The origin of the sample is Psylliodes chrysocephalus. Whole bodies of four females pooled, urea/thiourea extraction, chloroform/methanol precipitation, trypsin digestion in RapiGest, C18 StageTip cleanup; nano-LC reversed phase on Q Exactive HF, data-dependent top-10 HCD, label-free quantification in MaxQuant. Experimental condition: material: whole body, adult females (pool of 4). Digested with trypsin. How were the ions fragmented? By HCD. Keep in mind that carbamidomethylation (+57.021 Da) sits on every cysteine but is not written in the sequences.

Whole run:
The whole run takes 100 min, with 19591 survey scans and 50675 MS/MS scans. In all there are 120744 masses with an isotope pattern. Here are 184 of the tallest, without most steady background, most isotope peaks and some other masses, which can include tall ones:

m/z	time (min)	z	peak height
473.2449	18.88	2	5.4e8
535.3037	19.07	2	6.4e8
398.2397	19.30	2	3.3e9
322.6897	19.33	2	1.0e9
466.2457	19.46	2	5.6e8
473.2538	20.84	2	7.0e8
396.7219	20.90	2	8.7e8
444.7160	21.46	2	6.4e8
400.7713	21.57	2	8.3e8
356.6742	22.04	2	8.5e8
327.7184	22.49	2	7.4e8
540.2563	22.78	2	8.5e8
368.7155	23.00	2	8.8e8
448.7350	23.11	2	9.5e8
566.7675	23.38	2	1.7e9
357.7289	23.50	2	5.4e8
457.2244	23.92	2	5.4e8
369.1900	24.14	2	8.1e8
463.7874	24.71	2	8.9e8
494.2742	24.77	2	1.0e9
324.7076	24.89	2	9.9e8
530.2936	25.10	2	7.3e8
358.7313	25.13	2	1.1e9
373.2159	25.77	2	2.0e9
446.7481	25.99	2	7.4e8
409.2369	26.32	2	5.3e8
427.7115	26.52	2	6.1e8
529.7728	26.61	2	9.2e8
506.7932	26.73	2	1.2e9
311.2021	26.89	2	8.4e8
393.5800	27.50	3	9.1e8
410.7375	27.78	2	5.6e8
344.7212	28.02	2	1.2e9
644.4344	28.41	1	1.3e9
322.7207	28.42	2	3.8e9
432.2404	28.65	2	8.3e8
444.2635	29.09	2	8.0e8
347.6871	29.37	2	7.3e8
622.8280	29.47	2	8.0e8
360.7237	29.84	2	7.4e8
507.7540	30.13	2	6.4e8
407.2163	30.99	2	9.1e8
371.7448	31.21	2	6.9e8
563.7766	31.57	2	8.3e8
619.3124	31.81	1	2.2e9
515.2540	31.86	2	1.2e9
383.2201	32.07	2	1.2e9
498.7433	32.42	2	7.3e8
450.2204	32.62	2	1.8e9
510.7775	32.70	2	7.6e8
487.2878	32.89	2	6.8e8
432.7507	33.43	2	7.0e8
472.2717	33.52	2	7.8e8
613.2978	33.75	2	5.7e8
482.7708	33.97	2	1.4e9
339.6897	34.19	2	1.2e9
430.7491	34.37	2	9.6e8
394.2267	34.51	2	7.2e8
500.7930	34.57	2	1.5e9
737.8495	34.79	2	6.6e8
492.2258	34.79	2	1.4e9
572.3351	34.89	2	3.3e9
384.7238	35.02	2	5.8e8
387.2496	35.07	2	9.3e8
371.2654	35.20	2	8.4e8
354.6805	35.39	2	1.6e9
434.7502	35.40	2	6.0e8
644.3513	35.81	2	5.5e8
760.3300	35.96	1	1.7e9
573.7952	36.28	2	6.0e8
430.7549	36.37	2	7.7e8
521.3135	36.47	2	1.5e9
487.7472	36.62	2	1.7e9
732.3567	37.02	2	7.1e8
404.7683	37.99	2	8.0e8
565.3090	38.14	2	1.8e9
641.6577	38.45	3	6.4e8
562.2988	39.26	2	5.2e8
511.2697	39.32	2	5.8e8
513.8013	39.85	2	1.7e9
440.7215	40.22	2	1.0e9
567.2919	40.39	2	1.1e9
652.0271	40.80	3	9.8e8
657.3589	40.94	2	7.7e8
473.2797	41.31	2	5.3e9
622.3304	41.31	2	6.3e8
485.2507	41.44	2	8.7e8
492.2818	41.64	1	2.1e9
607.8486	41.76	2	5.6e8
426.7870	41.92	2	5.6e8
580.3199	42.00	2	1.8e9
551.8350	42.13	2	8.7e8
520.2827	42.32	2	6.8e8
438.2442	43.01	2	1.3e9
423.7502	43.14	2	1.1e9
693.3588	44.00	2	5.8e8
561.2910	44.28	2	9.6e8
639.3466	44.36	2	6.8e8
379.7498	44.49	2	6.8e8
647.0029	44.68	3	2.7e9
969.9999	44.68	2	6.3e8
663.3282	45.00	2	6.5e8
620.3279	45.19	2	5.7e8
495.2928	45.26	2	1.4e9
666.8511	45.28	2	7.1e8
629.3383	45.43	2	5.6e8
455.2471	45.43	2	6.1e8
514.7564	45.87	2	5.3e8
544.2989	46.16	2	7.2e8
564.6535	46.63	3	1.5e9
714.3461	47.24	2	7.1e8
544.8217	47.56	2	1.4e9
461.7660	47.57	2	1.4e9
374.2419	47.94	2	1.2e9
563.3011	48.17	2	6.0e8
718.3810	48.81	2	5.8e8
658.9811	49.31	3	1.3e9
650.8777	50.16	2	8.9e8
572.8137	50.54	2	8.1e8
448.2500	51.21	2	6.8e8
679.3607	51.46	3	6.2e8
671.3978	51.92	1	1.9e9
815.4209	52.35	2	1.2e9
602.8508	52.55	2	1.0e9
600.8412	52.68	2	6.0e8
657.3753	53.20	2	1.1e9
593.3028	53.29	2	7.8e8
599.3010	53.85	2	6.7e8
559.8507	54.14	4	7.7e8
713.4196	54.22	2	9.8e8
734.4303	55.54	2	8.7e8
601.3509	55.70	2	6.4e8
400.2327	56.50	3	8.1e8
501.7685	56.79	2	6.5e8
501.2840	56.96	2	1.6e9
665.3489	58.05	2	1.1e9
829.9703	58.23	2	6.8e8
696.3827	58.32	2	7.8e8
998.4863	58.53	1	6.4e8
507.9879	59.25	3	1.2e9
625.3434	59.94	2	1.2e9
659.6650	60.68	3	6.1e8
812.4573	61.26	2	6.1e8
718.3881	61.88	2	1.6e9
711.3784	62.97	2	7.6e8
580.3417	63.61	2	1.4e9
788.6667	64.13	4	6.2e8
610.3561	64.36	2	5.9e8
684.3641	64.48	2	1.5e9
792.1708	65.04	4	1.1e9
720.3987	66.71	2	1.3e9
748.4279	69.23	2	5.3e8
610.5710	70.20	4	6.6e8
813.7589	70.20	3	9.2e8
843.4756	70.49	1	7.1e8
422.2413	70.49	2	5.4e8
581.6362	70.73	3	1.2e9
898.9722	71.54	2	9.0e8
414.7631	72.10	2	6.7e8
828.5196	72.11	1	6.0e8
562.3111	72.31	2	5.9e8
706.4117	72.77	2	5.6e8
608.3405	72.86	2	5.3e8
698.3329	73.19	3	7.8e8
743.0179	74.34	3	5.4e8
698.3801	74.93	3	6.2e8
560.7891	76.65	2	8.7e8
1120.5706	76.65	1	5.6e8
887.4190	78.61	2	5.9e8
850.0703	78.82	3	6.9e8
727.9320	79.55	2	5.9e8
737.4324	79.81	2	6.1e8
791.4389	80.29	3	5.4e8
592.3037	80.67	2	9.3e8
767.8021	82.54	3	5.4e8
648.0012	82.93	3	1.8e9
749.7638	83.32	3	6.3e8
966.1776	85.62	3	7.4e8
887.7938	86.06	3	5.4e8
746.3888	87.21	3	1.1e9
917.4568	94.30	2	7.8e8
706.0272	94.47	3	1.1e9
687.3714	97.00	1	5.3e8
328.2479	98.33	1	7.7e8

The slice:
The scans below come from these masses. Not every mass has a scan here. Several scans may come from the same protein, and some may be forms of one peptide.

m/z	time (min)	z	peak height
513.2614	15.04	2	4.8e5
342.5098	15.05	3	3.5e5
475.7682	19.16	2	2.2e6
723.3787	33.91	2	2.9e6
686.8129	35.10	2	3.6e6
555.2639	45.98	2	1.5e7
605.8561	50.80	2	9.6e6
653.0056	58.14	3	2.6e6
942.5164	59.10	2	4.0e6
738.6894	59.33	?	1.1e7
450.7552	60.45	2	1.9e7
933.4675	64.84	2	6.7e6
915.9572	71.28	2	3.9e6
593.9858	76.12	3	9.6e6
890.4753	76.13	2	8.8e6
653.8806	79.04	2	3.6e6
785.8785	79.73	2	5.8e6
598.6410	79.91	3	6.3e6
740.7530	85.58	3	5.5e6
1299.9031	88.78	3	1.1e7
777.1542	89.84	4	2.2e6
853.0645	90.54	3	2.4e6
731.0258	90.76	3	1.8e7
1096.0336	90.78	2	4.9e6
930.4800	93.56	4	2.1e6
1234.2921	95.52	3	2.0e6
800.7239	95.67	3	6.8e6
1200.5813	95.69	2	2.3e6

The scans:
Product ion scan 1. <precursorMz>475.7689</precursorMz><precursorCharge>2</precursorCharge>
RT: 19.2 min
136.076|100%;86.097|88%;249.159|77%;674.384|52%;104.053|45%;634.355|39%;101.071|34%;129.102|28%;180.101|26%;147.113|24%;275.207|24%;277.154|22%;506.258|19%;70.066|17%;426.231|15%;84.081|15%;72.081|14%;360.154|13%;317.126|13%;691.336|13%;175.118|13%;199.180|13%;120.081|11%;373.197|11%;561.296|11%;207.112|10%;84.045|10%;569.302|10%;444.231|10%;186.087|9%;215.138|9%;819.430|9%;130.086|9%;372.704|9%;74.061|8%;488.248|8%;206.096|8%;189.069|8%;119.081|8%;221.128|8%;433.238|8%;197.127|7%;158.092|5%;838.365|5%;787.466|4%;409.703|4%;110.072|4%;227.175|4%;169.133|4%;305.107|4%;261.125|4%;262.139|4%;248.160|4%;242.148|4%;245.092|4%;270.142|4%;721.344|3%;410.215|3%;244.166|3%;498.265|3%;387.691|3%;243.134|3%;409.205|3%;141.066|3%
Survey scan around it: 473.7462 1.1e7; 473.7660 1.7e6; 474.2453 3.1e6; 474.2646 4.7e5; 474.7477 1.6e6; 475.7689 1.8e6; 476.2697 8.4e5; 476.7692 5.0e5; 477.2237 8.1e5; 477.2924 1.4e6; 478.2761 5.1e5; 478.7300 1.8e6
Peak labels: 147.113 is y1, 248.160 is y2, 433.238 is y4, 561.296 is y5, 674.384 is y6, 787.466 is y7, 277.154 is b2, 129.102 is y1-H2O, 130.086 is y1-NH3, 249.159 is a2, 158.092 is int(NA-CO), 186.087 is int(NA), 199.180 is int(II-CO), 227.175 is int(II), 242.148 is int(IQ), 74.061 is Imm-T, 84.045 is Imm-Q-NH3, 84.081 is Imm-K-NH3, 86.097 is Imm-L/I, 101.071 is Imm-Q, 136.076 is Imm-Y
Match: YIIQNATK
Chance of being right: 0.99

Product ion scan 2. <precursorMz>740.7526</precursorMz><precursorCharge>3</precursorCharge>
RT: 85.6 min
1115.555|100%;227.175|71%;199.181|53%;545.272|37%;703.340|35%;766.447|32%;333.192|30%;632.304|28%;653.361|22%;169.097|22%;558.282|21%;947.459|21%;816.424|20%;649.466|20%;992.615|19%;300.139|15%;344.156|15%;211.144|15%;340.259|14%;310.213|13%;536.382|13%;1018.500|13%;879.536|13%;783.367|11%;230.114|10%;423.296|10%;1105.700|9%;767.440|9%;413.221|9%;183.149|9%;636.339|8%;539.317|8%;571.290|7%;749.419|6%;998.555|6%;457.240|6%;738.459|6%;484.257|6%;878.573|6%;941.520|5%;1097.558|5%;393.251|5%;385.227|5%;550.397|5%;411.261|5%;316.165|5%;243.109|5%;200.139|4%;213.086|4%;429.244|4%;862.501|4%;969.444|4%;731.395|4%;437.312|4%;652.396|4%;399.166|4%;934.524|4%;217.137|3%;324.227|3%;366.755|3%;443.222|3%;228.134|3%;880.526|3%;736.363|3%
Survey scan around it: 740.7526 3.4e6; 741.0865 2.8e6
Peak labels: 333.192 is y2, 545.272 is y4, 632.304 is y5, 703.340 is y6, 816.424 is y7, 947.459 is y8, 1018.500 is y9, 1115.555 is y10, 558.282 is y10^2, 227.175 is b2, 340.259 is b3, 437.312 is b4, 550.397 is b5, 649.466 is b6, 878.573 is b8, 992.615 is b9, 1105.700 is b10, 316.165 is y2-NH3, 199.181 is a2, 169.097 is int(PA), 183.149 is int(LP-CO), 200.139 is int(NI-CO), 211.144 is int(LP), 213.086 is int(PD), 228.134 is int(NI), 230.114 is int(TQ), 243.109 is int(QN), 300.139 is int(PAM), 310.213 is int(PLV), 324.227 is int(ILP), 344.156 is int(TQN), 399.166 is int(PDW), 411.261 is int(PLVT), 413.221 is int(IPAM), 423.296 is int(LPLV), 443.222 is int(VTQN), 457.240 is int(TQNI), 484.257 is int(PAMLA), 539.317 is int(PLVTQ), 571.290 is int(PAMLAS), 653.361 is int(PLVTQN)
Match: IILPLVTQNIPAMLASPDWK
Chance of being right: 0.99

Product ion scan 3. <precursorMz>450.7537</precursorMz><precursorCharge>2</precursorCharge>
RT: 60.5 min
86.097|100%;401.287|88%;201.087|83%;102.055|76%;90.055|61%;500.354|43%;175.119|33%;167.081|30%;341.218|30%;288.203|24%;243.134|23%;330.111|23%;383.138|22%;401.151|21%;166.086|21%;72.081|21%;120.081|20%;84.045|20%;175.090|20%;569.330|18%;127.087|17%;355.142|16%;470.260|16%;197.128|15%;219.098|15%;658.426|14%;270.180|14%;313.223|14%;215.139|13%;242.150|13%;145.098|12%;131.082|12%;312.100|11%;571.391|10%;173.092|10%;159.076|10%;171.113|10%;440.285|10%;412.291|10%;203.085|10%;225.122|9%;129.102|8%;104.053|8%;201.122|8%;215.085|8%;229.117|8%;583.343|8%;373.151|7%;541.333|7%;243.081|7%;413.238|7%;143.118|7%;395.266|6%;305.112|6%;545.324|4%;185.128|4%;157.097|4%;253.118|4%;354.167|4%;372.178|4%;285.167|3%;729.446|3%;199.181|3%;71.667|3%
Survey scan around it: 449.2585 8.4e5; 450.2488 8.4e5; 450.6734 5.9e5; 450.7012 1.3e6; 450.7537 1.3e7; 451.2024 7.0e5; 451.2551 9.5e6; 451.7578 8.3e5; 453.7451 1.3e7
Peak labels: 175.119 is y1, 288.203 is y2, 401.287 is y3, 500.354 is y4, 571.391 is y5, 658.426 is y6, 243.081 is b2, 330.111 is b3, 401.151 is b4, 312.100 is b3-H2O, 383.138 is b4-H2O, 84.045 is a1, 215.085 is a2, 373.151 is a4, 72.081 is Imm-V, 86.097 is Imm-L/I, 104.053 is Imm-M
Match: [Gln->pyro-Glu]-QMSAVLLR
Chance of being right: 0.99

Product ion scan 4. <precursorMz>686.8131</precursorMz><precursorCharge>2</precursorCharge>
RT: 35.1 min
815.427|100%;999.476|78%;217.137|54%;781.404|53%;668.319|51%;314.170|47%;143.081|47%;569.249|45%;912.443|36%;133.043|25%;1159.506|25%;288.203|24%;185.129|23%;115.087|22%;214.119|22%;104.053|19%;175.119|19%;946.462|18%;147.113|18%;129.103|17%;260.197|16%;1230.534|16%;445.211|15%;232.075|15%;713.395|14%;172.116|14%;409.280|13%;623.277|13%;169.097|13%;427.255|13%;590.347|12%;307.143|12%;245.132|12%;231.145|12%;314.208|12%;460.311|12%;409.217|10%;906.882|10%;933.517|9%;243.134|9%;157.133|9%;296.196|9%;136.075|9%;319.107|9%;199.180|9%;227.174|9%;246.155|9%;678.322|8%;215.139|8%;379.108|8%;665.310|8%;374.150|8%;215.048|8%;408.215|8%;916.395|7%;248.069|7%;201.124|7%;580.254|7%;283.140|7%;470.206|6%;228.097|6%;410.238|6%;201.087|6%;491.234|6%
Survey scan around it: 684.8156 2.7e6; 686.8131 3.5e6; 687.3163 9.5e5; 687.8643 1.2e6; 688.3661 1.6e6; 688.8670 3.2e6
Peak labels: 175.119 is y1, 246.155 is y2, 409.217 is y3, 569.249 is y4, 668.319 is y5, 781.404 is y6, 912.443 is y7, 999.476 is y8, 1159.506 is y9, 580.254 is y9^2, 1230.534 is y10, 143.081 is b2, 214.119 is b3, 374.150 is b4, 491.234 is y8-H2O^2, 115.087 is a2, 217.137 is int(ML-CO), 232.075 is int(AC), 245.132 is int(ML), 248.069 is int(CS), 319.107 is int(ACS), 379.108 is int(CSM), 104.053 is Imm-M, 133.043 is Imm-C(cam), 136.075 is Imm-Y
Match: AAACSMLVCYAR
Chance of being right: 0.99

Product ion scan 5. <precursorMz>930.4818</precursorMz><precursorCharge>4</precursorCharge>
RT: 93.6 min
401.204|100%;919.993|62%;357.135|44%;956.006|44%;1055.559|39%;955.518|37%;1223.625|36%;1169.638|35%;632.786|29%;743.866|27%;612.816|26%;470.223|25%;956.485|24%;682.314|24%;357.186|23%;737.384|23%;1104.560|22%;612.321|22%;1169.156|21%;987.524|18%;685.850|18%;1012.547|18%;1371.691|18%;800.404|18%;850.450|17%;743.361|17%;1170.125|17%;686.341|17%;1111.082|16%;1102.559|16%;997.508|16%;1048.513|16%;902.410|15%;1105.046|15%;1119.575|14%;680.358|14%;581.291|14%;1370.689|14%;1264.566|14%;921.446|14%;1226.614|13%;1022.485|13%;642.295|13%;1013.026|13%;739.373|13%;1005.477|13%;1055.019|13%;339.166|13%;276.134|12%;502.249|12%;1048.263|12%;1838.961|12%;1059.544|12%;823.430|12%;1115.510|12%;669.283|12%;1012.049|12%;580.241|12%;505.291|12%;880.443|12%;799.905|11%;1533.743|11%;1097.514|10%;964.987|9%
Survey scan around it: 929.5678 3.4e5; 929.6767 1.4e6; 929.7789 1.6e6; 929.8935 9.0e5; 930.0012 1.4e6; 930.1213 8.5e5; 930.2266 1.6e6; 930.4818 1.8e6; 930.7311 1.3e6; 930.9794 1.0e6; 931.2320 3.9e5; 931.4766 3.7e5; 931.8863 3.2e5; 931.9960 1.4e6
Peak labels: 401.204 is y4, 502.249 is y5, 823.430 is y8, 1059.544 is y10, 1838.961 is y17, 919.993 is y17^2, 955.518 is y18^2, 1012.049 is y19^2, 1055.559 is y20^2, 1111.082 is y21-NH3^2, 339.166 is b3-NH3, 669.283 is b6-NH3, 902.410 is b8-H2O, 1264.566 is b11-H2O, 1012.547 is y19^2 M+1
Match: QVQSNESFFQSVVQSLAPELQQALHVALHTPPTS selected as M+1
Chance of being right: 0.60

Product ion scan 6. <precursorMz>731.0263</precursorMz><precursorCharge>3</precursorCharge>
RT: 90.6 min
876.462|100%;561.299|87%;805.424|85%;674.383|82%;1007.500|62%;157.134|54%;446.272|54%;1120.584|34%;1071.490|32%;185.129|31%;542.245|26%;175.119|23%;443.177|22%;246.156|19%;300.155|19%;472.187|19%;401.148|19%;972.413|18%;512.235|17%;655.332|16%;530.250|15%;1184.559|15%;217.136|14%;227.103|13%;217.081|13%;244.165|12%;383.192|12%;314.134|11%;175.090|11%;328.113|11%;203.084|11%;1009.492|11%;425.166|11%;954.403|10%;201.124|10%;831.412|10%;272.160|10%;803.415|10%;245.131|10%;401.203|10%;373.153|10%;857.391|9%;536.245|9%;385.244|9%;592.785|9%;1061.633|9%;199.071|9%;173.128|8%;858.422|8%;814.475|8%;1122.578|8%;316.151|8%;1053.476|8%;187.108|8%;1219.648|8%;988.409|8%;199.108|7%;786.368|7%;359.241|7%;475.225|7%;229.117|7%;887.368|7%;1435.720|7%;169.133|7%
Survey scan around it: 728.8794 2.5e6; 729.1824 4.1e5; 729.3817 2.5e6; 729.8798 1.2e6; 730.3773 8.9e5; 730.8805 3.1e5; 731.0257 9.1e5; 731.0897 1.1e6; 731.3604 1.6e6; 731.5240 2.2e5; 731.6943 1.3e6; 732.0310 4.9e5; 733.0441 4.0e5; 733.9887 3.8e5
Peak labels: 175.119 is y1, 246.156 is y2, 359.241 is y3, 446.272 is y4, 561.299 is y5, 674.383 is y6, 805.424 is y7, 876.462 is y8, 1007.500 is y9, 1120.584 is y10, 1219.648 is y11, 1435.720 is y13, 831.412 is y15^2, 185.129 is b2, 300.155 is b3, 401.203 is b4, 530.250 is b5, 972.413 is b9, 1071.490 is b10, 1184.559 is b11, 383.192 is b4-H2O, 512.235 is b5-H2O, 954.403 is b9-H2O, 1053.476 is b10-H2O, 157.134 is a2, 272.160 is a3, 173.128 is int(SL-CO), 175.090 is int(MA-CO), 199.071 is int(DT-H2O), 199.108 is int(EP-CO), 201.124 is int(SL), 203.084 is int(MA), 217.081 is int(DT), 217.136 is int(LM-CO), 227.103 is int(EP), 229.117 is int(ID), 245.131 is int(LM), 314.134 is int(PES), 316.151 is int(SEV), 443.177 is int(DTEP), 542.245 is int(PESEV), 655.332 is int(PESEVL)
Match: AIDTEPESEVLMAMLDSLAR
Chance of being right: 0.99

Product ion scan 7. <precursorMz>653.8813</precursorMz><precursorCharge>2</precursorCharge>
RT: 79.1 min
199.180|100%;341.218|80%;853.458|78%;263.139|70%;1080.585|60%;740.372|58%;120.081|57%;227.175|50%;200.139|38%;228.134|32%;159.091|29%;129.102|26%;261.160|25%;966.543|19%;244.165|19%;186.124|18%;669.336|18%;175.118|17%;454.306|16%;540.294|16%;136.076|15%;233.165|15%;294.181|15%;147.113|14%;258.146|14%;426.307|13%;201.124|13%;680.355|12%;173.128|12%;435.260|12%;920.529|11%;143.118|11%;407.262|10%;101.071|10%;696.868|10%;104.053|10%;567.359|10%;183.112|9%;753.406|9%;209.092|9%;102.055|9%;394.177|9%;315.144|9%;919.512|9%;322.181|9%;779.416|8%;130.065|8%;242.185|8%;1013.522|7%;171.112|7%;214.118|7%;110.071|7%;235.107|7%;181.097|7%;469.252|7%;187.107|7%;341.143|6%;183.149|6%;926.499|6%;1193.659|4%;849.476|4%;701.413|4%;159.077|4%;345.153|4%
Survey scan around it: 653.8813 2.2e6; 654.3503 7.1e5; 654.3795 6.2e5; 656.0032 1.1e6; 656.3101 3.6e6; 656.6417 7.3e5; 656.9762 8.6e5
Peak labels: 175.118 is y1, 469.252 is y3, 540.294 is y4, 669.336 is y5, 740.372 is y6, 853.458 is y7, 966.543 is y8, 1080.585 is y9, 1193.659 is y10, 227.175 is b2, 341.218 is b3, 454.306 is b4, 199.180 is a2, 426.307 is a4, 200.139 is int(IN-CO), 228.134 is int(IN), 102.055 is Imm-E, 120.081 is Imm-F
Match: IINIIAEAFFR
Chance of being right: 0.99

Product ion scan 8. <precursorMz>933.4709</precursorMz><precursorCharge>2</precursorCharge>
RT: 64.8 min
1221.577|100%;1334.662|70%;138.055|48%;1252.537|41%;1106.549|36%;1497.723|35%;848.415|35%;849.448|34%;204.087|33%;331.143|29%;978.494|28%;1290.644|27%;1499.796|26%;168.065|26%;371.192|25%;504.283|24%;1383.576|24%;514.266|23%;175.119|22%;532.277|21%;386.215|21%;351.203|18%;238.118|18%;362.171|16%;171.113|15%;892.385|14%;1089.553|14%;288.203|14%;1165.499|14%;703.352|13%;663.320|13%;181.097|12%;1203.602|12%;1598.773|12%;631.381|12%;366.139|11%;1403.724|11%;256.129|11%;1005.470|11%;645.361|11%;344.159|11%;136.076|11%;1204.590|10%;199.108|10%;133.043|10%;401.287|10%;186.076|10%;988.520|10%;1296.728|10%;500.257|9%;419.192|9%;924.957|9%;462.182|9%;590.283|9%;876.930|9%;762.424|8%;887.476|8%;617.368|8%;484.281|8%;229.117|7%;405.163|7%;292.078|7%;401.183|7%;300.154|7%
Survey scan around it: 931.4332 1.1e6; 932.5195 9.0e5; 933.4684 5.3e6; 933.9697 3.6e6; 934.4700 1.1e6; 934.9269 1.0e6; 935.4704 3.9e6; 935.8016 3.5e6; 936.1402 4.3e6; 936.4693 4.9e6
Peak labels: 175.119 is y1, 288.203 is y2, 401.287 is y3, 631.381 is y5, 762.424 is y6, 849.448 is y7, 978.494 is y8, 1106.549 is y9, 1221.577 is y10, 1334.662 is y11, 1497.723 is y12, 1598.773 is y13, 848.415 is y14^2, 876.930 is y15^2, 171.113 is b2, 532.277 is b5, 645.361 is b6, 351.203 is b4-H2O, 514.266 is b5-H2O, 504.283 is a5, 617.368 is a6, 924.957 is p-NH3^2, 181.097 is int(PT-H2O), 199.108 is int(PT), 229.117 is int(ID), 238.118 is int(GPT-H2O), 256.129 is int(GPT), 344.159 is int(PTY-H2O), 362.171 is int(PTY), 419.192 is int(GPTY), 590.283 is int(PTYID), 136.076 is Imm-Y
Match: LGPTYIDQESMTEILR
Chance of being right: 0.99

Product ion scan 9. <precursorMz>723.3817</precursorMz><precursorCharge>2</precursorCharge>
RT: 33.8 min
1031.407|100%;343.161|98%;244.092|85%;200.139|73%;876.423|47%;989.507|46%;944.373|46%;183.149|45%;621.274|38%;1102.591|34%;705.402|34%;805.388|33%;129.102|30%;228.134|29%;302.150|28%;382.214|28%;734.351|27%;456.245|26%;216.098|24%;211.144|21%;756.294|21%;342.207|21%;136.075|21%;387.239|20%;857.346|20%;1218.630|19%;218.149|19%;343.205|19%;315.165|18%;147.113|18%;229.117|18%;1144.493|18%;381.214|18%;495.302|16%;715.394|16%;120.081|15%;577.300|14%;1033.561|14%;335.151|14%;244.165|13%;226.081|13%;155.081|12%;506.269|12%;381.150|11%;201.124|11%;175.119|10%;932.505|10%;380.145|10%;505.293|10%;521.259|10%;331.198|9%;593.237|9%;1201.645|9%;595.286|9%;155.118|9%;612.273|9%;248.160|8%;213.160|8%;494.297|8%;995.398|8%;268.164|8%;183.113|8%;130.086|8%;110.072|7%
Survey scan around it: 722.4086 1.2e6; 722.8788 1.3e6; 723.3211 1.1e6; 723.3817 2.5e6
Peak labels: 147.113 is y1, 244.165 is y2, 331.198 is y3, 734.351 is y7, 805.388 is y8, 876.423 is y9, 989.507 is y10, 1102.591 is y11, 244.092 is b2, 343.161 is b3, 456.245 is b4, 129.102 is y1-H2O, 130.086 is y1-NH3, 226.081 is b2-H2O, 216.098 is a2, 315.165 is a3
Match: NEVILAAGTMNSPK selected as M+1
Chance of being right: 0.90
Probable second peptide in the scan: FGPLSSTYEECR/2 at m/z 723.32, with 175.119 is y1, 302.150 is b3, 335.151 is y2, 593.237 is y4, 756.294 is y5, 857.346 is y6, 944.373 is y7, 1031.407 is y8, 1144.493 is y9

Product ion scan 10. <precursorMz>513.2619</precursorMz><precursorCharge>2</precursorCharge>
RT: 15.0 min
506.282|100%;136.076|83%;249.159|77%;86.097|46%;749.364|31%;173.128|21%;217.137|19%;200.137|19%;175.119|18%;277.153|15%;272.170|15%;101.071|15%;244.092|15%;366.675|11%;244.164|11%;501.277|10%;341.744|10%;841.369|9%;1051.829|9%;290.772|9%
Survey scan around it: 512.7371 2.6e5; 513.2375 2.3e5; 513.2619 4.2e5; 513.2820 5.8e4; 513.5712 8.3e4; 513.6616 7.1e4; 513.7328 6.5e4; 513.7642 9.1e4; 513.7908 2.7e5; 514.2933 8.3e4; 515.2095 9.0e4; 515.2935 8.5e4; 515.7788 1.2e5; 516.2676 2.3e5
Peak labels: 175.119 is y1, 272.170 is y2, 506.282 is y4, 749.364 is y6, 277.153 is b2, 366.675 is y6-NH3^2, 249.159 is a2, 244.092 is int(QD), 86.097 is Imm-L/I, 101.071 is Imm-Q, 136.076 is Imm-Y
Match: YLQDPHPR
Chance of being right: 0.95

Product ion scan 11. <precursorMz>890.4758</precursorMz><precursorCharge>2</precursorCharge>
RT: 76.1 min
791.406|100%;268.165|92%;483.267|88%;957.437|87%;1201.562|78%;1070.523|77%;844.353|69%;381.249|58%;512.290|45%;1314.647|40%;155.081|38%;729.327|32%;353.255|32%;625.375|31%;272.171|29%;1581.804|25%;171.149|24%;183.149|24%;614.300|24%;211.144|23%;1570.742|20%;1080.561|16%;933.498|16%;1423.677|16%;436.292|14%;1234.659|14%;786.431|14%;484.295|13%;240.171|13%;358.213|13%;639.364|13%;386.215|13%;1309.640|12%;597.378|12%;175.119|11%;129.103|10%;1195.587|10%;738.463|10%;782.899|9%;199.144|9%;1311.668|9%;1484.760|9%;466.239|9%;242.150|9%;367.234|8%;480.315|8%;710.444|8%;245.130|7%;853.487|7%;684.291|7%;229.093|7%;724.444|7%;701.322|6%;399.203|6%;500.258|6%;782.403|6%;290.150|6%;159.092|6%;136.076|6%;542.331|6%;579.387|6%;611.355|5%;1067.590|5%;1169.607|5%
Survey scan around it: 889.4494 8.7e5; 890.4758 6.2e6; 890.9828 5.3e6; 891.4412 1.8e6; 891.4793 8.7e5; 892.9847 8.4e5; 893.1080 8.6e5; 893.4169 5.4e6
Peak labels: 175.119 is y1, 272.171 is y2, 386.215 is y3, 500.258 is y4, 614.300 is y5, 729.327 is y6, 844.353 is y7, 957.437 is y8, 1070.523 is y9, 1201.562 is y10, 1314.647 is y11, 1484.760 is y13, 1581.804 is y14, 791.406 is y14^2, 199.144 is b2, 579.387 is b6, 782.403 is y14-H2O^2, 782.899 is y14-NH3^2, 171.149 is a2, 155.081 is int(PG), 229.093 is int(NN), 245.130 is int(LM), 268.165 is int(PGL), 358.213 is int(LLM), 367.234 is int(VPGL), 381.249 is int(PGLL), 512.290 is int(PGLLM), 625.375 is int(PGLLML)
Match: VVPGLLMLLDDNNNPR
Chance of being right: 0.99

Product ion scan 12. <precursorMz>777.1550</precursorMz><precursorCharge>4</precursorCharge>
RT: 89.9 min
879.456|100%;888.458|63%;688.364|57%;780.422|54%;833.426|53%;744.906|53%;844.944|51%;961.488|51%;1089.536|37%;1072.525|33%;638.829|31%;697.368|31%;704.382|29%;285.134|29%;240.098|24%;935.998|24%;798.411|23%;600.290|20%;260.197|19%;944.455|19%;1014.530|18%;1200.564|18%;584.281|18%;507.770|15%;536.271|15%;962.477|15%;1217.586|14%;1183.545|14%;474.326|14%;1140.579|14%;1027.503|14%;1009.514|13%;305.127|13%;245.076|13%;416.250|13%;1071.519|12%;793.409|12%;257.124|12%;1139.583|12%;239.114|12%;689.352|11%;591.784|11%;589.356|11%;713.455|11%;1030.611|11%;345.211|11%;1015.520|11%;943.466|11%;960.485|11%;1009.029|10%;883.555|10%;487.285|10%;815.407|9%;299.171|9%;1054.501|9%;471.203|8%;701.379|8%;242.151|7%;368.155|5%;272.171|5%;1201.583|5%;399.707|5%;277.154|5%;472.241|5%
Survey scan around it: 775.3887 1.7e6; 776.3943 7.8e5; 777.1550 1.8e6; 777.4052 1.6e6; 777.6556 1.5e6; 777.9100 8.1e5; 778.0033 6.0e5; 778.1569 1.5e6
Peak labels: 260.197 is y2, 474.326 is y4, 589.356 is y5, 704.382 is y6, 833.426 is y7, 961.488 is y8, 1089.536 is y9, 1217.586 is y10, 285.134 is b2, 471.203 is b4, 584.281 is b5, 697.368 is b6, 798.411 is b7, 399.707 is b7^2, 1139.583 is b10, 638.829 is b11^2, 688.364 is b12^2, 744.906 is b13^2, 780.422 is b14^2, 844.944 is b15^2, 888.458 is b16^2, 1009.029 is b18^2, 815.407 is y7-H2O, 943.466 is y8-H2O, 944.455 is y8-NH3, 472.241 is y8-H2O^2, 1071.519 is y9-H2O, 1072.525 is y9-NH3, 536.271 is y9-H2O^2, 1200.564 is y10-NH3, 600.290 is y10-H2O^2, 879.456 is b16-H2O^2, 935.998 is b17-H2O^2, 242.151 is int(IQ), 245.076 is int(ED), 257.124 is int(QQ), 1140.579 is b10 M+1
Match: HFADLLTPMLHVIAESIQQQEDDTLLK
Chance of being right: 0.99

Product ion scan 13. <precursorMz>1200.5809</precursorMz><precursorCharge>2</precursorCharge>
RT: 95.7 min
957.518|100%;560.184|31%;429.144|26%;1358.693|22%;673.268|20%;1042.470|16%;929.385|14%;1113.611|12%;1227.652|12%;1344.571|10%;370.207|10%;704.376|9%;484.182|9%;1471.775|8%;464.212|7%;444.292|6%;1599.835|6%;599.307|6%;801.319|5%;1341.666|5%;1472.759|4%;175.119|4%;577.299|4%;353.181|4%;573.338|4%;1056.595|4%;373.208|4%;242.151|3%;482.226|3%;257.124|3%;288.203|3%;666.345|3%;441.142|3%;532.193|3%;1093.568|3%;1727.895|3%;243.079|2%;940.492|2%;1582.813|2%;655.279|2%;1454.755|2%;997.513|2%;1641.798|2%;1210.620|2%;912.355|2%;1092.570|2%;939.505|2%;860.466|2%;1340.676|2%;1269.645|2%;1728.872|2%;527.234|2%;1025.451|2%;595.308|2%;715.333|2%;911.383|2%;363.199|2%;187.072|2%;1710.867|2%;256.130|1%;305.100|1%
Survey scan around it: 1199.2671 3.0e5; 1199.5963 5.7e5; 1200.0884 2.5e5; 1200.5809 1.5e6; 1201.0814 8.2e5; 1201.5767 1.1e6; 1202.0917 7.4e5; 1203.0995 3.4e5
Peak labels: 175.119 is y1, 288.203 is y2, 444.292 is y4, 573.338 is y5, 704.376 is y6, 860.466 is y8, 957.518 is y9, 1056.595 is y10, 1113.611 is y11, 1227.652 is y12, 1358.693 is y13, 1471.775 is y14, 1599.835 is y15, 1727.895 is y16, 243.079 is b2, 429.144 is b4, 560.184 is b5, 673.268 is b6, 801.319 is b7, 929.385 is b8, 1042.470 is b9, 1344.571 is b12, 939.505 is y9-H2O, 940.492 is y9-NH3, 1210.620 is y12-NH3, 1340.676 is y13-H2O, 1341.666 is y13-NH3, 1454.755 is y14-NH3, 1582.813 is y15-NH3, 1710.867 is y16-NH3, 911.383 is b8-H2O, 912.355 is b8-NH3, 1025.451 is b9-NH3, 532.193 is a5, 187.072 is int(EG), 242.151 is int(LQ), 257.124 is int(QQ), 370.207 is int(LQQ)
Match: [Gln->pyro-Glu]-QMEGMLQQIMNGVPGVMEGVLR
Chance of being right: 0.99

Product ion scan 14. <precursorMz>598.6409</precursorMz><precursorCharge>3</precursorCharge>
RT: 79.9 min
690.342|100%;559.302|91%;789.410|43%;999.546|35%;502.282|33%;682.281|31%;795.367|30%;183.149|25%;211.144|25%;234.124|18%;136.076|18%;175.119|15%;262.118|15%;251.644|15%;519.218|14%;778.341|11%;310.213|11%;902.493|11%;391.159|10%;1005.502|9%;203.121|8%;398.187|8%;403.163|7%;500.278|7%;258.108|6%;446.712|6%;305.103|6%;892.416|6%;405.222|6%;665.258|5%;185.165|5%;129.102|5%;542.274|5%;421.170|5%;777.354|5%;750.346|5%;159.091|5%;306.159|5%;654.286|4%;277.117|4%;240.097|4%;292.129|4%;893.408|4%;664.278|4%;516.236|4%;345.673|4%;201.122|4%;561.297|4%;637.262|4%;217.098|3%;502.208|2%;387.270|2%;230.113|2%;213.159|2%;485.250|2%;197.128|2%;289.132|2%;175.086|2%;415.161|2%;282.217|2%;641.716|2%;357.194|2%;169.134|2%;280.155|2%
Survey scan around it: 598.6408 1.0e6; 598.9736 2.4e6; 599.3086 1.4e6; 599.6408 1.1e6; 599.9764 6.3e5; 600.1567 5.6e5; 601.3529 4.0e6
Peak labels: 175.119 is y1, 306.159 is y2, 502.282 is y4, 251.644 is y4^2, 559.302 is y5, 280.155 is y5^2, 690.342 is y6, 345.673 is y6^2, 789.410 is y7, 902.493 is y8, 999.546 is y9, 500.278 is y9^2, 262.118 is b2, 391.159 is b3, 519.218 is b4, 682.281 is b5, 795.367 is b6, 892.416 is b7, 1005.502 is b8, 289.132 is y2-NH3, 485.250 is y4-NH3, 542.274 is y5-NH3, 664.278 is b5-H2O, 665.258 is b5-NH3, 777.354 is b6-H2O, 778.341 is b6-NH3, 234.124 is a2, 654.286 is a5, 169.134 is int(PV-CO), 183.149 is int(LP-CO), 185.165 is int(LV-CO), 197.128 is int(PV), 211.144 is int(LP), 213.159 is int(LV), 230.113 is int(EQ-CO), 240.097 is int(EQ-H2O), 258.108 is int(EQ), 277.117 is int(FE), 292.129 is int(QY), 310.213 is int(PLV), 403.163 is int(EQY-H2O), 421.170 is int(EQY), 136.076 is Imm-Y
Match: NFEQYLPLVMGPVMR
Chance of being right: 0.99

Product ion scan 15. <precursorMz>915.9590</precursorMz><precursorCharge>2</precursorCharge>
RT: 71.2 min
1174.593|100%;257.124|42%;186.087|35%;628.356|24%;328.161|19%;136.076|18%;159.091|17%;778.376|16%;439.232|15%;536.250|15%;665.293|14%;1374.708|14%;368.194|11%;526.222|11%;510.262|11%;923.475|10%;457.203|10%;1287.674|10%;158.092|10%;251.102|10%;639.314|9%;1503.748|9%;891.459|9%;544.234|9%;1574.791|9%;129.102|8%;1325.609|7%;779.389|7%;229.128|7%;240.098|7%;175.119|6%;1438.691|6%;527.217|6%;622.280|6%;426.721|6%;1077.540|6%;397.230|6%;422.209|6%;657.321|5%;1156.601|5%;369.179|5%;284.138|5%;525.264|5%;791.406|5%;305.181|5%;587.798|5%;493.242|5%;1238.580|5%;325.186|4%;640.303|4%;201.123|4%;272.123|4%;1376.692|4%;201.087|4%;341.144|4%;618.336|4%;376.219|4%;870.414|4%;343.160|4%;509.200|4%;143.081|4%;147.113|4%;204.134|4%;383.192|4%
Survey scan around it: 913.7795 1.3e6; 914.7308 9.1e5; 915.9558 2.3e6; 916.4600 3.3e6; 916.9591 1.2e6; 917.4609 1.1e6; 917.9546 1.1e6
Peak labels: 147.113 is y1, 204.134 is y2, 305.181 is y3, 376.219 is y4, 536.250 is y5, 665.293 is y6, 778.376 is y7, 891.459 is y8, 1077.540 is y9, 1174.593 is y10, 587.798 is y10^2, 1287.674 is y11, 1374.708 is y12, 1503.748 is y13, 1574.791 is y14, 186.087 is b2, 257.124 is b3, 328.161 is b4, 457.203 is b5, 544.234 is b6, 657.321 is b7, 129.102 is y1-H2O, 779.389 is y14-NH3^2, 240.098 is b3-NH3, 526.222 is b6-H2O, 639.314 is b7-H2O, 158.092 is a2, 229.128 is a3, 143.081 is int(AA), 201.087 is int(AE), 201.123 is int(SL), 272.123 is int(AAE), 284.138 is int(PW), 343.160 is int(AAAE), 159.091 is Imm-W
Match: NAAAESLPWLLECATGK
Chance of being right: 0.99

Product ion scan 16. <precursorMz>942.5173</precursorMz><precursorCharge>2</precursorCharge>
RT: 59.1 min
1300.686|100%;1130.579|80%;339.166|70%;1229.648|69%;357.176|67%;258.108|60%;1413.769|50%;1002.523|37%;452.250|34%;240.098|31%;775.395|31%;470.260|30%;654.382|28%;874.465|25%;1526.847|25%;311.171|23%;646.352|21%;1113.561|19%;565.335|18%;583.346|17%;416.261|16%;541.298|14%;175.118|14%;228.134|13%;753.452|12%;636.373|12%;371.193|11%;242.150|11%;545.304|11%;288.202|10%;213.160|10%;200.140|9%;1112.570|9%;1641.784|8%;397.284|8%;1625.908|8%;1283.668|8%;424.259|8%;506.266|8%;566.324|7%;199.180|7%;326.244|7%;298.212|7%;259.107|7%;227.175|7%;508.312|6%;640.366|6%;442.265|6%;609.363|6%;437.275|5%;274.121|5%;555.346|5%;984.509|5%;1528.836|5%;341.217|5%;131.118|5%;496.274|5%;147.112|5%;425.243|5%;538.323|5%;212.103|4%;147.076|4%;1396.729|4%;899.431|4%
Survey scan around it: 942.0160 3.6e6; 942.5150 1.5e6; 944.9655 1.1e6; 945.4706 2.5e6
Peak labels: 175.118 is y1, 288.202 is y2, 416.261 is y3, 545.304 is y4, 646.352 is y5, 775.395 is y6, 874.465 is y7, 1002.523 is y8, 1130.579 is y9, 1229.648 is y10, 1300.686 is y11, 1413.769 is y12, 1526.847 is y13, 1625.908 is y14, 258.108 is b2, 357.176 is b3, 470.260 is b4, 583.346 is b5, 654.382 is b6, 753.452 is b7, 984.509 is y8-H2O, 1112.570 is y9-H2O, 1113.561 is y9-NH3, 1283.668 is y11-NH3, 240.098 is b2-H2O, 339.166 is b3-H2O, 452.250 is b4-H2O, 565.335 is b5-H2O, 636.373 is b6-H2O, 442.265 is a4, 555.346 is a5, 199.180 is int(LL-CO), 200.140 is int(QV-CO), 213.160 is int(VL), 227.175 is int(LL), 228.134 is int(QV), 242.150 is int(QL), 298.212 is int(LLA), 326.244 is int(VLL), 341.217 is int(QVL), 371.193 is int(EQL), 397.284 is int(VLLA)
Match: EQVLLAVQQVETEQLR selected as M+1
Chance of being right: 0.99

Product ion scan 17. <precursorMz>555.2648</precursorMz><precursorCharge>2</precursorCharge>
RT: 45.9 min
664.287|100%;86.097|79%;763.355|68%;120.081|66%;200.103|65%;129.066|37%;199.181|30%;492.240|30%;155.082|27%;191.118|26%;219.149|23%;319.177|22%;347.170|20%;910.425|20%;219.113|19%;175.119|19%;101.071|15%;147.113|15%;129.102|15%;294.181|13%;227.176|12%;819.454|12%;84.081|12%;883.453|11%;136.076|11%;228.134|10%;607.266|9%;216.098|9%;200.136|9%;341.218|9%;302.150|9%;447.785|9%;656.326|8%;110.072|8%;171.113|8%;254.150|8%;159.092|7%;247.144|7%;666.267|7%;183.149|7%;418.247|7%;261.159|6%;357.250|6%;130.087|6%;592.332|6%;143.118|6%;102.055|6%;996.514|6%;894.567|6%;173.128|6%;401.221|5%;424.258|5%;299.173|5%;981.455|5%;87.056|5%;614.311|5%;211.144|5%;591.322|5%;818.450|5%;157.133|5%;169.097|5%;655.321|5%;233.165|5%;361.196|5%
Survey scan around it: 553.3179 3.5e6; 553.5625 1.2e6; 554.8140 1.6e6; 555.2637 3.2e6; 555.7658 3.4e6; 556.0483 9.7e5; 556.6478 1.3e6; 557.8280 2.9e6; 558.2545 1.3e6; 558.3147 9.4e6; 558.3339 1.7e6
Peak labels: 175.119 is y1, 361.196 is y2, 492.240 is y3, 607.266 is y4, 664.287 is y5, 763.355 is y6, 910.425 is y7, 981.455 is y8, 129.066 is b2, 200.103 is b3, 347.170 is b4, 101.071 is a2, 319.177 is a4, 191.118 is int(AF-CO), 219.113 is int(AF), 219.149 is int(FV-CO), 247.144 is int(FV), 120.081 is Imm-F, 159.092 is Imm-W
Match: GAAFVGDMWR
Chance of being right: 0.99

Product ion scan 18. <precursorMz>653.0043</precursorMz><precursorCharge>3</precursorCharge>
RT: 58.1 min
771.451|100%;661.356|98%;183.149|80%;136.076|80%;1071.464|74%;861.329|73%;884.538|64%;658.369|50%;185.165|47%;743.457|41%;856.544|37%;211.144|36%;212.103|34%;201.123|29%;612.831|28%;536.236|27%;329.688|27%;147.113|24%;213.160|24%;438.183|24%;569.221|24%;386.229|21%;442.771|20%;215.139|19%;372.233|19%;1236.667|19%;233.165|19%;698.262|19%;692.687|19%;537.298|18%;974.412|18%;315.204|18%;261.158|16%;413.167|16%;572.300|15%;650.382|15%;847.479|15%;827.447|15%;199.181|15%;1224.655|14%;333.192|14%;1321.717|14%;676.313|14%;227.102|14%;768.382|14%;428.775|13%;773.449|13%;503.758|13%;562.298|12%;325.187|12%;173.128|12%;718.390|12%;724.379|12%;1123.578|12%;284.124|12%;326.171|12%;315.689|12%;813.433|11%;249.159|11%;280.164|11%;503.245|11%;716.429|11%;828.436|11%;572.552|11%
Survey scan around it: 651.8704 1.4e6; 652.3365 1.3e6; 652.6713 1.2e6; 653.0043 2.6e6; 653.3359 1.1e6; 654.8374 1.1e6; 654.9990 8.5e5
Peak labels: 147.113 is y1, 438.183 is y3, 569.221 is y4, 698.262 is y5, 861.329 is y6, 974.412 is y7, 1071.464 is y8, 536.236 is y8^2, 658.369 is b5, 329.688 is b5^2, 771.451 is b6, 386.229 is b6^2, 884.538 is b7, 442.771 is b7^2, 249.159 is a2, 743.457 is a6, 856.544 is a7, 136.076 is Imm-Y
Match: YLRPQLLPIYEMCMK selected as M+2
Chance of being right: 0.99

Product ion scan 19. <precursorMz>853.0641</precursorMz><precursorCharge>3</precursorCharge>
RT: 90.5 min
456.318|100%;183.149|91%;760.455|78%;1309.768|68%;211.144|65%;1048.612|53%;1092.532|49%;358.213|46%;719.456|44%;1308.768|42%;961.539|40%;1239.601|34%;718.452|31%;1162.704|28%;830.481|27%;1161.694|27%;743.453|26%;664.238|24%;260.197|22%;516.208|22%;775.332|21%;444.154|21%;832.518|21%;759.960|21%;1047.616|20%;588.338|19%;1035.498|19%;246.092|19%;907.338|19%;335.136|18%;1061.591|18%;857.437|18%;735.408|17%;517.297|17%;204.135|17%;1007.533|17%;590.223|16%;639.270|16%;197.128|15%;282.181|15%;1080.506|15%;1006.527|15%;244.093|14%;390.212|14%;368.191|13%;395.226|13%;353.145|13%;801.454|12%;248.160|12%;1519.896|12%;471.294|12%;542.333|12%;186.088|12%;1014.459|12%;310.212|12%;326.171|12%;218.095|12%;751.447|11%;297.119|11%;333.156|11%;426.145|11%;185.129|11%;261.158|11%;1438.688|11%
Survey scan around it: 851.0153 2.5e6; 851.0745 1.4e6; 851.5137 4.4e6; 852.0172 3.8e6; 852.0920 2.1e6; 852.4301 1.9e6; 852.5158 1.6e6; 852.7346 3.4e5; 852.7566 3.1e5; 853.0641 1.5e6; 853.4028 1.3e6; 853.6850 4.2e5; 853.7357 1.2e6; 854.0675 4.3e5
Peak labels: 517.297 is y5, 588.338 is y6, 735.408 is y7, 1035.498 is y10, 1092.532 is y11, 1239.601 is y12, 1438.688 is y14, 444.154 is b4, 664.238 is b6, 907.338 is b8, 426.145 is b4-H2O
Match: [Gln->pyro-Glu]-QATCYGWGVLAQFGGDQFAGELAK
Chance of being right: 0.90

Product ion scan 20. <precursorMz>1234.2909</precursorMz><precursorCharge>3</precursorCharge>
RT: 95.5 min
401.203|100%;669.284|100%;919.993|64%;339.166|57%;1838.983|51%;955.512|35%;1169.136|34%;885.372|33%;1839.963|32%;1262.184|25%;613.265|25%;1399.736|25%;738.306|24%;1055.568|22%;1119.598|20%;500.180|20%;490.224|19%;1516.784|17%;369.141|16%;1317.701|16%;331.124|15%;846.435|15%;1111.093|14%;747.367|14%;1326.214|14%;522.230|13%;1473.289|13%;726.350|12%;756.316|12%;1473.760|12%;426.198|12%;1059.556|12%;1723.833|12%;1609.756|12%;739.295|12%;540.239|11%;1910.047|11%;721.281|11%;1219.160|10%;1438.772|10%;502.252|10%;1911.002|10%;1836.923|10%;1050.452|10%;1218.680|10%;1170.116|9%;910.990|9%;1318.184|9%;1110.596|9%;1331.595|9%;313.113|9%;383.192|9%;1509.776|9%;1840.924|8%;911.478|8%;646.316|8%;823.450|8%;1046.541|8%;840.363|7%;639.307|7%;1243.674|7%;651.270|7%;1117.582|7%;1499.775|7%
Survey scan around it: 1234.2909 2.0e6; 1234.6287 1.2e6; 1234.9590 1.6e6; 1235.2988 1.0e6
Peak labels: 401.203 is y4, 502.252 is y5, 639.307 is y6, 1059.556 is y10, 1243.674 is y12, 1838.983 is y17, 919.993 is y17^2, 955.512 is y18^2, 1055.568 is y20^2, 1119.598 is y21^2, 1169.136 is y22^2, 1218.680 is y23^2, 1262.184 is y24^2, 1326.214 is y25^2, 1399.736 is y26^2, 1473.289 is y27^2, 1516.784 is y28^2, 339.166 is b3, 426.198 is b4, 540.239 is b5, 669.284 is b6, 756.316 is b7, 1050.452 is b9, 383.192 is y4-H2O, 910.990 is y17-H2O^2, 911.478 is y17-NH3^2, 1110.596 is y21-H2O^2, 1111.093 is y21-NH3^2, 1317.701 is y25-NH3^2, 522.230 is b5-H2O, 651.270 is b6-H2O, 738.306 is b7-H2O, 739.295 is b7-NH3, 885.372 is b8-H2O, 313.113 is int(SNE-H2O), 331.124 is int(SNE)
Match: [Gln->pyro-Glu]-QVQSNESFFQSVVQSLAPELQQALHVALHTPPTS
Chance of being right: 0.99

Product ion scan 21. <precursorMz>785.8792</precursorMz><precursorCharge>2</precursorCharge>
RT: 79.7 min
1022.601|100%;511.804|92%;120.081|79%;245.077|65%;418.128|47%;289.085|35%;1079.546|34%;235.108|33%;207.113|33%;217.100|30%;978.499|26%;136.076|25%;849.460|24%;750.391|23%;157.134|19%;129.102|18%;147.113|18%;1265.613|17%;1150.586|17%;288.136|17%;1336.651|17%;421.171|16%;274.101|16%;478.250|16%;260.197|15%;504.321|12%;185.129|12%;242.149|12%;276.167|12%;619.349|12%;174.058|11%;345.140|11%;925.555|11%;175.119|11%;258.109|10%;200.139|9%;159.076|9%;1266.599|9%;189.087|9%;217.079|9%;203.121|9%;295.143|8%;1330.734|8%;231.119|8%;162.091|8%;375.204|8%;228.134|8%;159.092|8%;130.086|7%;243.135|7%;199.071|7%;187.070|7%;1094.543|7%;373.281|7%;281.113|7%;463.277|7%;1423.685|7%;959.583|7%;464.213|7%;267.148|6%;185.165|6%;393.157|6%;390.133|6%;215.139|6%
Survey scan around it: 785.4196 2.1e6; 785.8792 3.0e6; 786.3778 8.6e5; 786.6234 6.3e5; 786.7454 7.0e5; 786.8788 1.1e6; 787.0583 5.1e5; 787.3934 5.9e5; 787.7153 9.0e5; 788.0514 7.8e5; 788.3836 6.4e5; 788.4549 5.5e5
Peak labels: 147.113 is y1, 260.197 is y2, 373.281 is y3, 504.321 is y4, 619.349 is y5, 750.391 is y6, 849.460 is y7, 978.499 is y8, 1079.546 is y9, 1150.586 is y10, 1265.613 is y11, 1336.651 is y12, 1423.685 is y13, 235.108 is b2, 421.171 is b4, 129.102 is y1-H2O, 130.086 is y1-NH3, 217.100 is b2-H2O, 288.136 is b3-H2O, 207.113 is a2, 258.109 is int(ADA), 274.101 is int(SAD), 345.140 is int(SADA), 120.081 is Imm-F
Match: FSADATEVMDMLLK
Chance of being right: 0.99

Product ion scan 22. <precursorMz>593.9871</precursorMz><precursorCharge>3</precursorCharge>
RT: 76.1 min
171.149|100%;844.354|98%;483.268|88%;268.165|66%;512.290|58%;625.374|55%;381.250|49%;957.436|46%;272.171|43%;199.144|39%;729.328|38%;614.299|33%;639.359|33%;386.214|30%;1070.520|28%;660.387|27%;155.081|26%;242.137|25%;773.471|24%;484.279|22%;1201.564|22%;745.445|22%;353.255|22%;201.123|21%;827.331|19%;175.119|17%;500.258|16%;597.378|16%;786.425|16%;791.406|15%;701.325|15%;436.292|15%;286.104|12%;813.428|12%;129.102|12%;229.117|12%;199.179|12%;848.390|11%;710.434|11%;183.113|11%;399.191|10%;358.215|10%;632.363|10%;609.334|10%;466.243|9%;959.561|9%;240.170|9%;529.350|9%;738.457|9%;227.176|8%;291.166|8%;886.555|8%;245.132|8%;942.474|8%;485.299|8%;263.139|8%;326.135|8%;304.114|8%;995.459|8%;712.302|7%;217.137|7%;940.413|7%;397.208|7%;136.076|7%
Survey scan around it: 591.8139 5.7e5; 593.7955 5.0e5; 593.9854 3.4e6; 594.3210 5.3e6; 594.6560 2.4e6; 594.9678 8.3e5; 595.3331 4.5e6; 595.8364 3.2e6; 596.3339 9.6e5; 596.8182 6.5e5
The same neutral mass as scan 11, in a different charge state and at about the same time. The peaks in common include that scan's y4, y5, y6, y7, y8, y9, y10 and y14^2.
Peak labels: 175.119 is y1, 272.171 is y2, 386.214 is y3, 500.258 is y4, 614.299 is y5, 729.328 is y6, 844.354 is y7, 957.436 is y8, 1070.520 is y9, 1201.564 is y10, 791.406 is y14^2, 199.144 is b2, 712.302 is y6-NH3, 827.331 is y7-NH3, 940.413 is y8-NH3, 171.149 is a2, 268.165 is int(PGL), 358.215 is int(LLM), 381.250 is int(PGLL), 512.290 is int(PGLLM), 625.374 is int(PGLLML)
Match: VVPGLLMLLDDNNNPR
Chance of being right: 0.99

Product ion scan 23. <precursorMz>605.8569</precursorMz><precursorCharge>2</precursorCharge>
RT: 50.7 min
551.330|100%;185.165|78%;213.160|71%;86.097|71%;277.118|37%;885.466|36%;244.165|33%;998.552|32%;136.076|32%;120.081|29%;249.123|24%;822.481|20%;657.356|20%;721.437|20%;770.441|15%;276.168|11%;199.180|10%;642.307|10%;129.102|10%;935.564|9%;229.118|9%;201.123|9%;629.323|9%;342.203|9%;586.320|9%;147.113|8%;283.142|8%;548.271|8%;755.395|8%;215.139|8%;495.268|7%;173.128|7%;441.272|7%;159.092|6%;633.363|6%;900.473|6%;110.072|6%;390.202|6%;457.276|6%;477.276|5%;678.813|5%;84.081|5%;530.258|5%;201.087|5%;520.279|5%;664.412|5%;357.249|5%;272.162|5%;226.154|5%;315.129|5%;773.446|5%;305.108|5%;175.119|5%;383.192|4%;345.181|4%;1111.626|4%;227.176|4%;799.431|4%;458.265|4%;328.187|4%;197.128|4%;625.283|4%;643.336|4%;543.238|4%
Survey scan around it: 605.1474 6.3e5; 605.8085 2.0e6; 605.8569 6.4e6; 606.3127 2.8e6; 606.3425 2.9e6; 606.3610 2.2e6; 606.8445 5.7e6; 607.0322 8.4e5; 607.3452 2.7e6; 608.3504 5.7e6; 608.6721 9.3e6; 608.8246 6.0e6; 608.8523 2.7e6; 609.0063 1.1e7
Peak labels: 147.113 is y1, 244.165 is y2, 457.276 is y4, 586.320 is y5, 657.356 is y6, 770.441 is y7, 885.466 is y8, 998.552 is y9, 1111.626 is y10, 213.160 is b2, 441.272 is b4, 129.102 is y1-H2O, 226.154 is y2-H2O, 185.165 is a2, 197.128 is int(VP), 199.180 is int(LI-CO), 201.087 is int(AE), 201.123 is int(ID-CO), 227.176 is int(LI), 229.118 is int(ID), 315.129 is int(AEN), 342.203 is int(LID), 84.081 is Imm-K-NH3, 86.097 is Imm-L/I
Match: VLIDLAENVPK
Chance of being right: 0.99

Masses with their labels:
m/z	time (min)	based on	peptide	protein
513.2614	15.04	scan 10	YLQDPHPR	Uncharacterized protein (A0A9P0CPN2)
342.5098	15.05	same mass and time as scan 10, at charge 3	YLQDPHPR	Uncharacterized protein (A0A9P0CPN2)
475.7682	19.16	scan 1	YIIQNATK	Uncharacterized protein (A0A9P0CPN2)
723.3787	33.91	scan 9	NEVILAAGTMNSPK selected as M+1	Glucose-methanol-choline oxidoreductase N-terminal domain-containing protein (A0A9P0GI01)
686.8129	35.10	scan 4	AAACSMLVCYAR	Uncharacterized protein (A0A9P0CPN2)
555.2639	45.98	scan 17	GAAFVGDMWR	Uncharacterized protein (A0A9P0CPN2)
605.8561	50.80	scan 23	VLIDLAENVPK	Uncharacterized protein (A0A9P0CPN2)
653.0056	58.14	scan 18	YLRPQLLPIYEMCMK selected as M+2	Uncharacterized protein (A0A9P0CPN2)
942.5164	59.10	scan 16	EQVLLAVQQVETEQLR selected as M+1	Uncharacterized protein (A0A9P0CPN2)
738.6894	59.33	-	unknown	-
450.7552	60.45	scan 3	[Gln->pyro-Glu]-QMSAVLLR	Uncharacterized protein (A0A9P0CPN2)
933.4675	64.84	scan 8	LGPTYIDQESMTEILR	Uncharacterized protein (A0A9P0CPN2)
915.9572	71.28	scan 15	NAAAESLPWLLECATGK	Uncharacterized protein (A0A9P0CPN2)
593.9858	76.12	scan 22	VVPGLLMLLDDNNNPR	Uncharacterized protein (A0A9P0CPN2)
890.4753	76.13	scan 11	VVPGLLMLLDDNNNPR	Uncharacterized protein (A0A9P0CPN2)
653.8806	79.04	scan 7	IINIIAEAFFR	Uncharacterized protein (A0A9P0CPN2)
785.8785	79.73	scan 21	FSADATEVMDMLLK	Uncharacterized protein (A0A9P0CPN2)
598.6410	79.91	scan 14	NFEQYLPLVMGPVMR	Uncharacterized protein (A0A9P0CPN2)
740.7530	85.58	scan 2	IILPLVTQNIPAMLASPDWK	Uncharacterized protein (A0A9P0CPN2)
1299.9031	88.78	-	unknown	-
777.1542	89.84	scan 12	HFADLLTPMLHVIAESIQQQEDDTLLK	Uncharacterized protein (A0A9P0CPN2)
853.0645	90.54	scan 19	[Gln->pyro-Glu]-QATCYGWGVLAQFGGDQFAGELAK	Uncharacterized protein (A0A9P0CPN2)
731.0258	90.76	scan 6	AIDTEPESEVLMAMLDSLAR	Uncharacterized protein (A0A9P0CPN2)
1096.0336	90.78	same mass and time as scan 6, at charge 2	AIDTEPESEVLMAMLDSLAR	Uncharacterized protein (A0A9P0CPN2)
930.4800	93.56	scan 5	QVQSNESFFQSVVQSLAPELQQALHVALHTPPTS selected as M+1 (uncertain)	Uncharacterized protein (A0A9P0CPN2), if the peptide is right
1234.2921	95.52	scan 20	[Gln->pyro-Glu]-QVQSNESFFQSVVQSLAPELQQALHVALHTPPTS	Uncharacterized protein (A0A9P0CPN2)
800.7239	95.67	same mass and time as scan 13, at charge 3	[Gln->pyro-Glu]-QMEGMLQQIMNGVPGVMEGVLR	Uncharacterized protein (A0A9P0CPN2)
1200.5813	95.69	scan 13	[Gln->pyro-Glu]-QMEGMLQQIMNGVPGVMEGVLR	Uncharacterized protein (A0A9P0CPN2)

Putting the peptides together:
- Scans 1, 2, 3, 4, 6, 7, 8, 10, 11, 12, 13, 14, 15, 16, 17, 18, 19, 20, 21, 22 and 23: 20 peptides of Uncharacterized protein (PSYICH_LOCUS3710, A0A9P0CPN2). These scans cover residues 30-37, 61-76, 183-235, 326-345, 364-393, 421-436, 519-526, 552-565, 597-611, 658-669, 700-726, 735-754, 759-774, 902-925, 1017-1027 and 1046-1079 of its 1079 residues. Scan 5 may belong here too.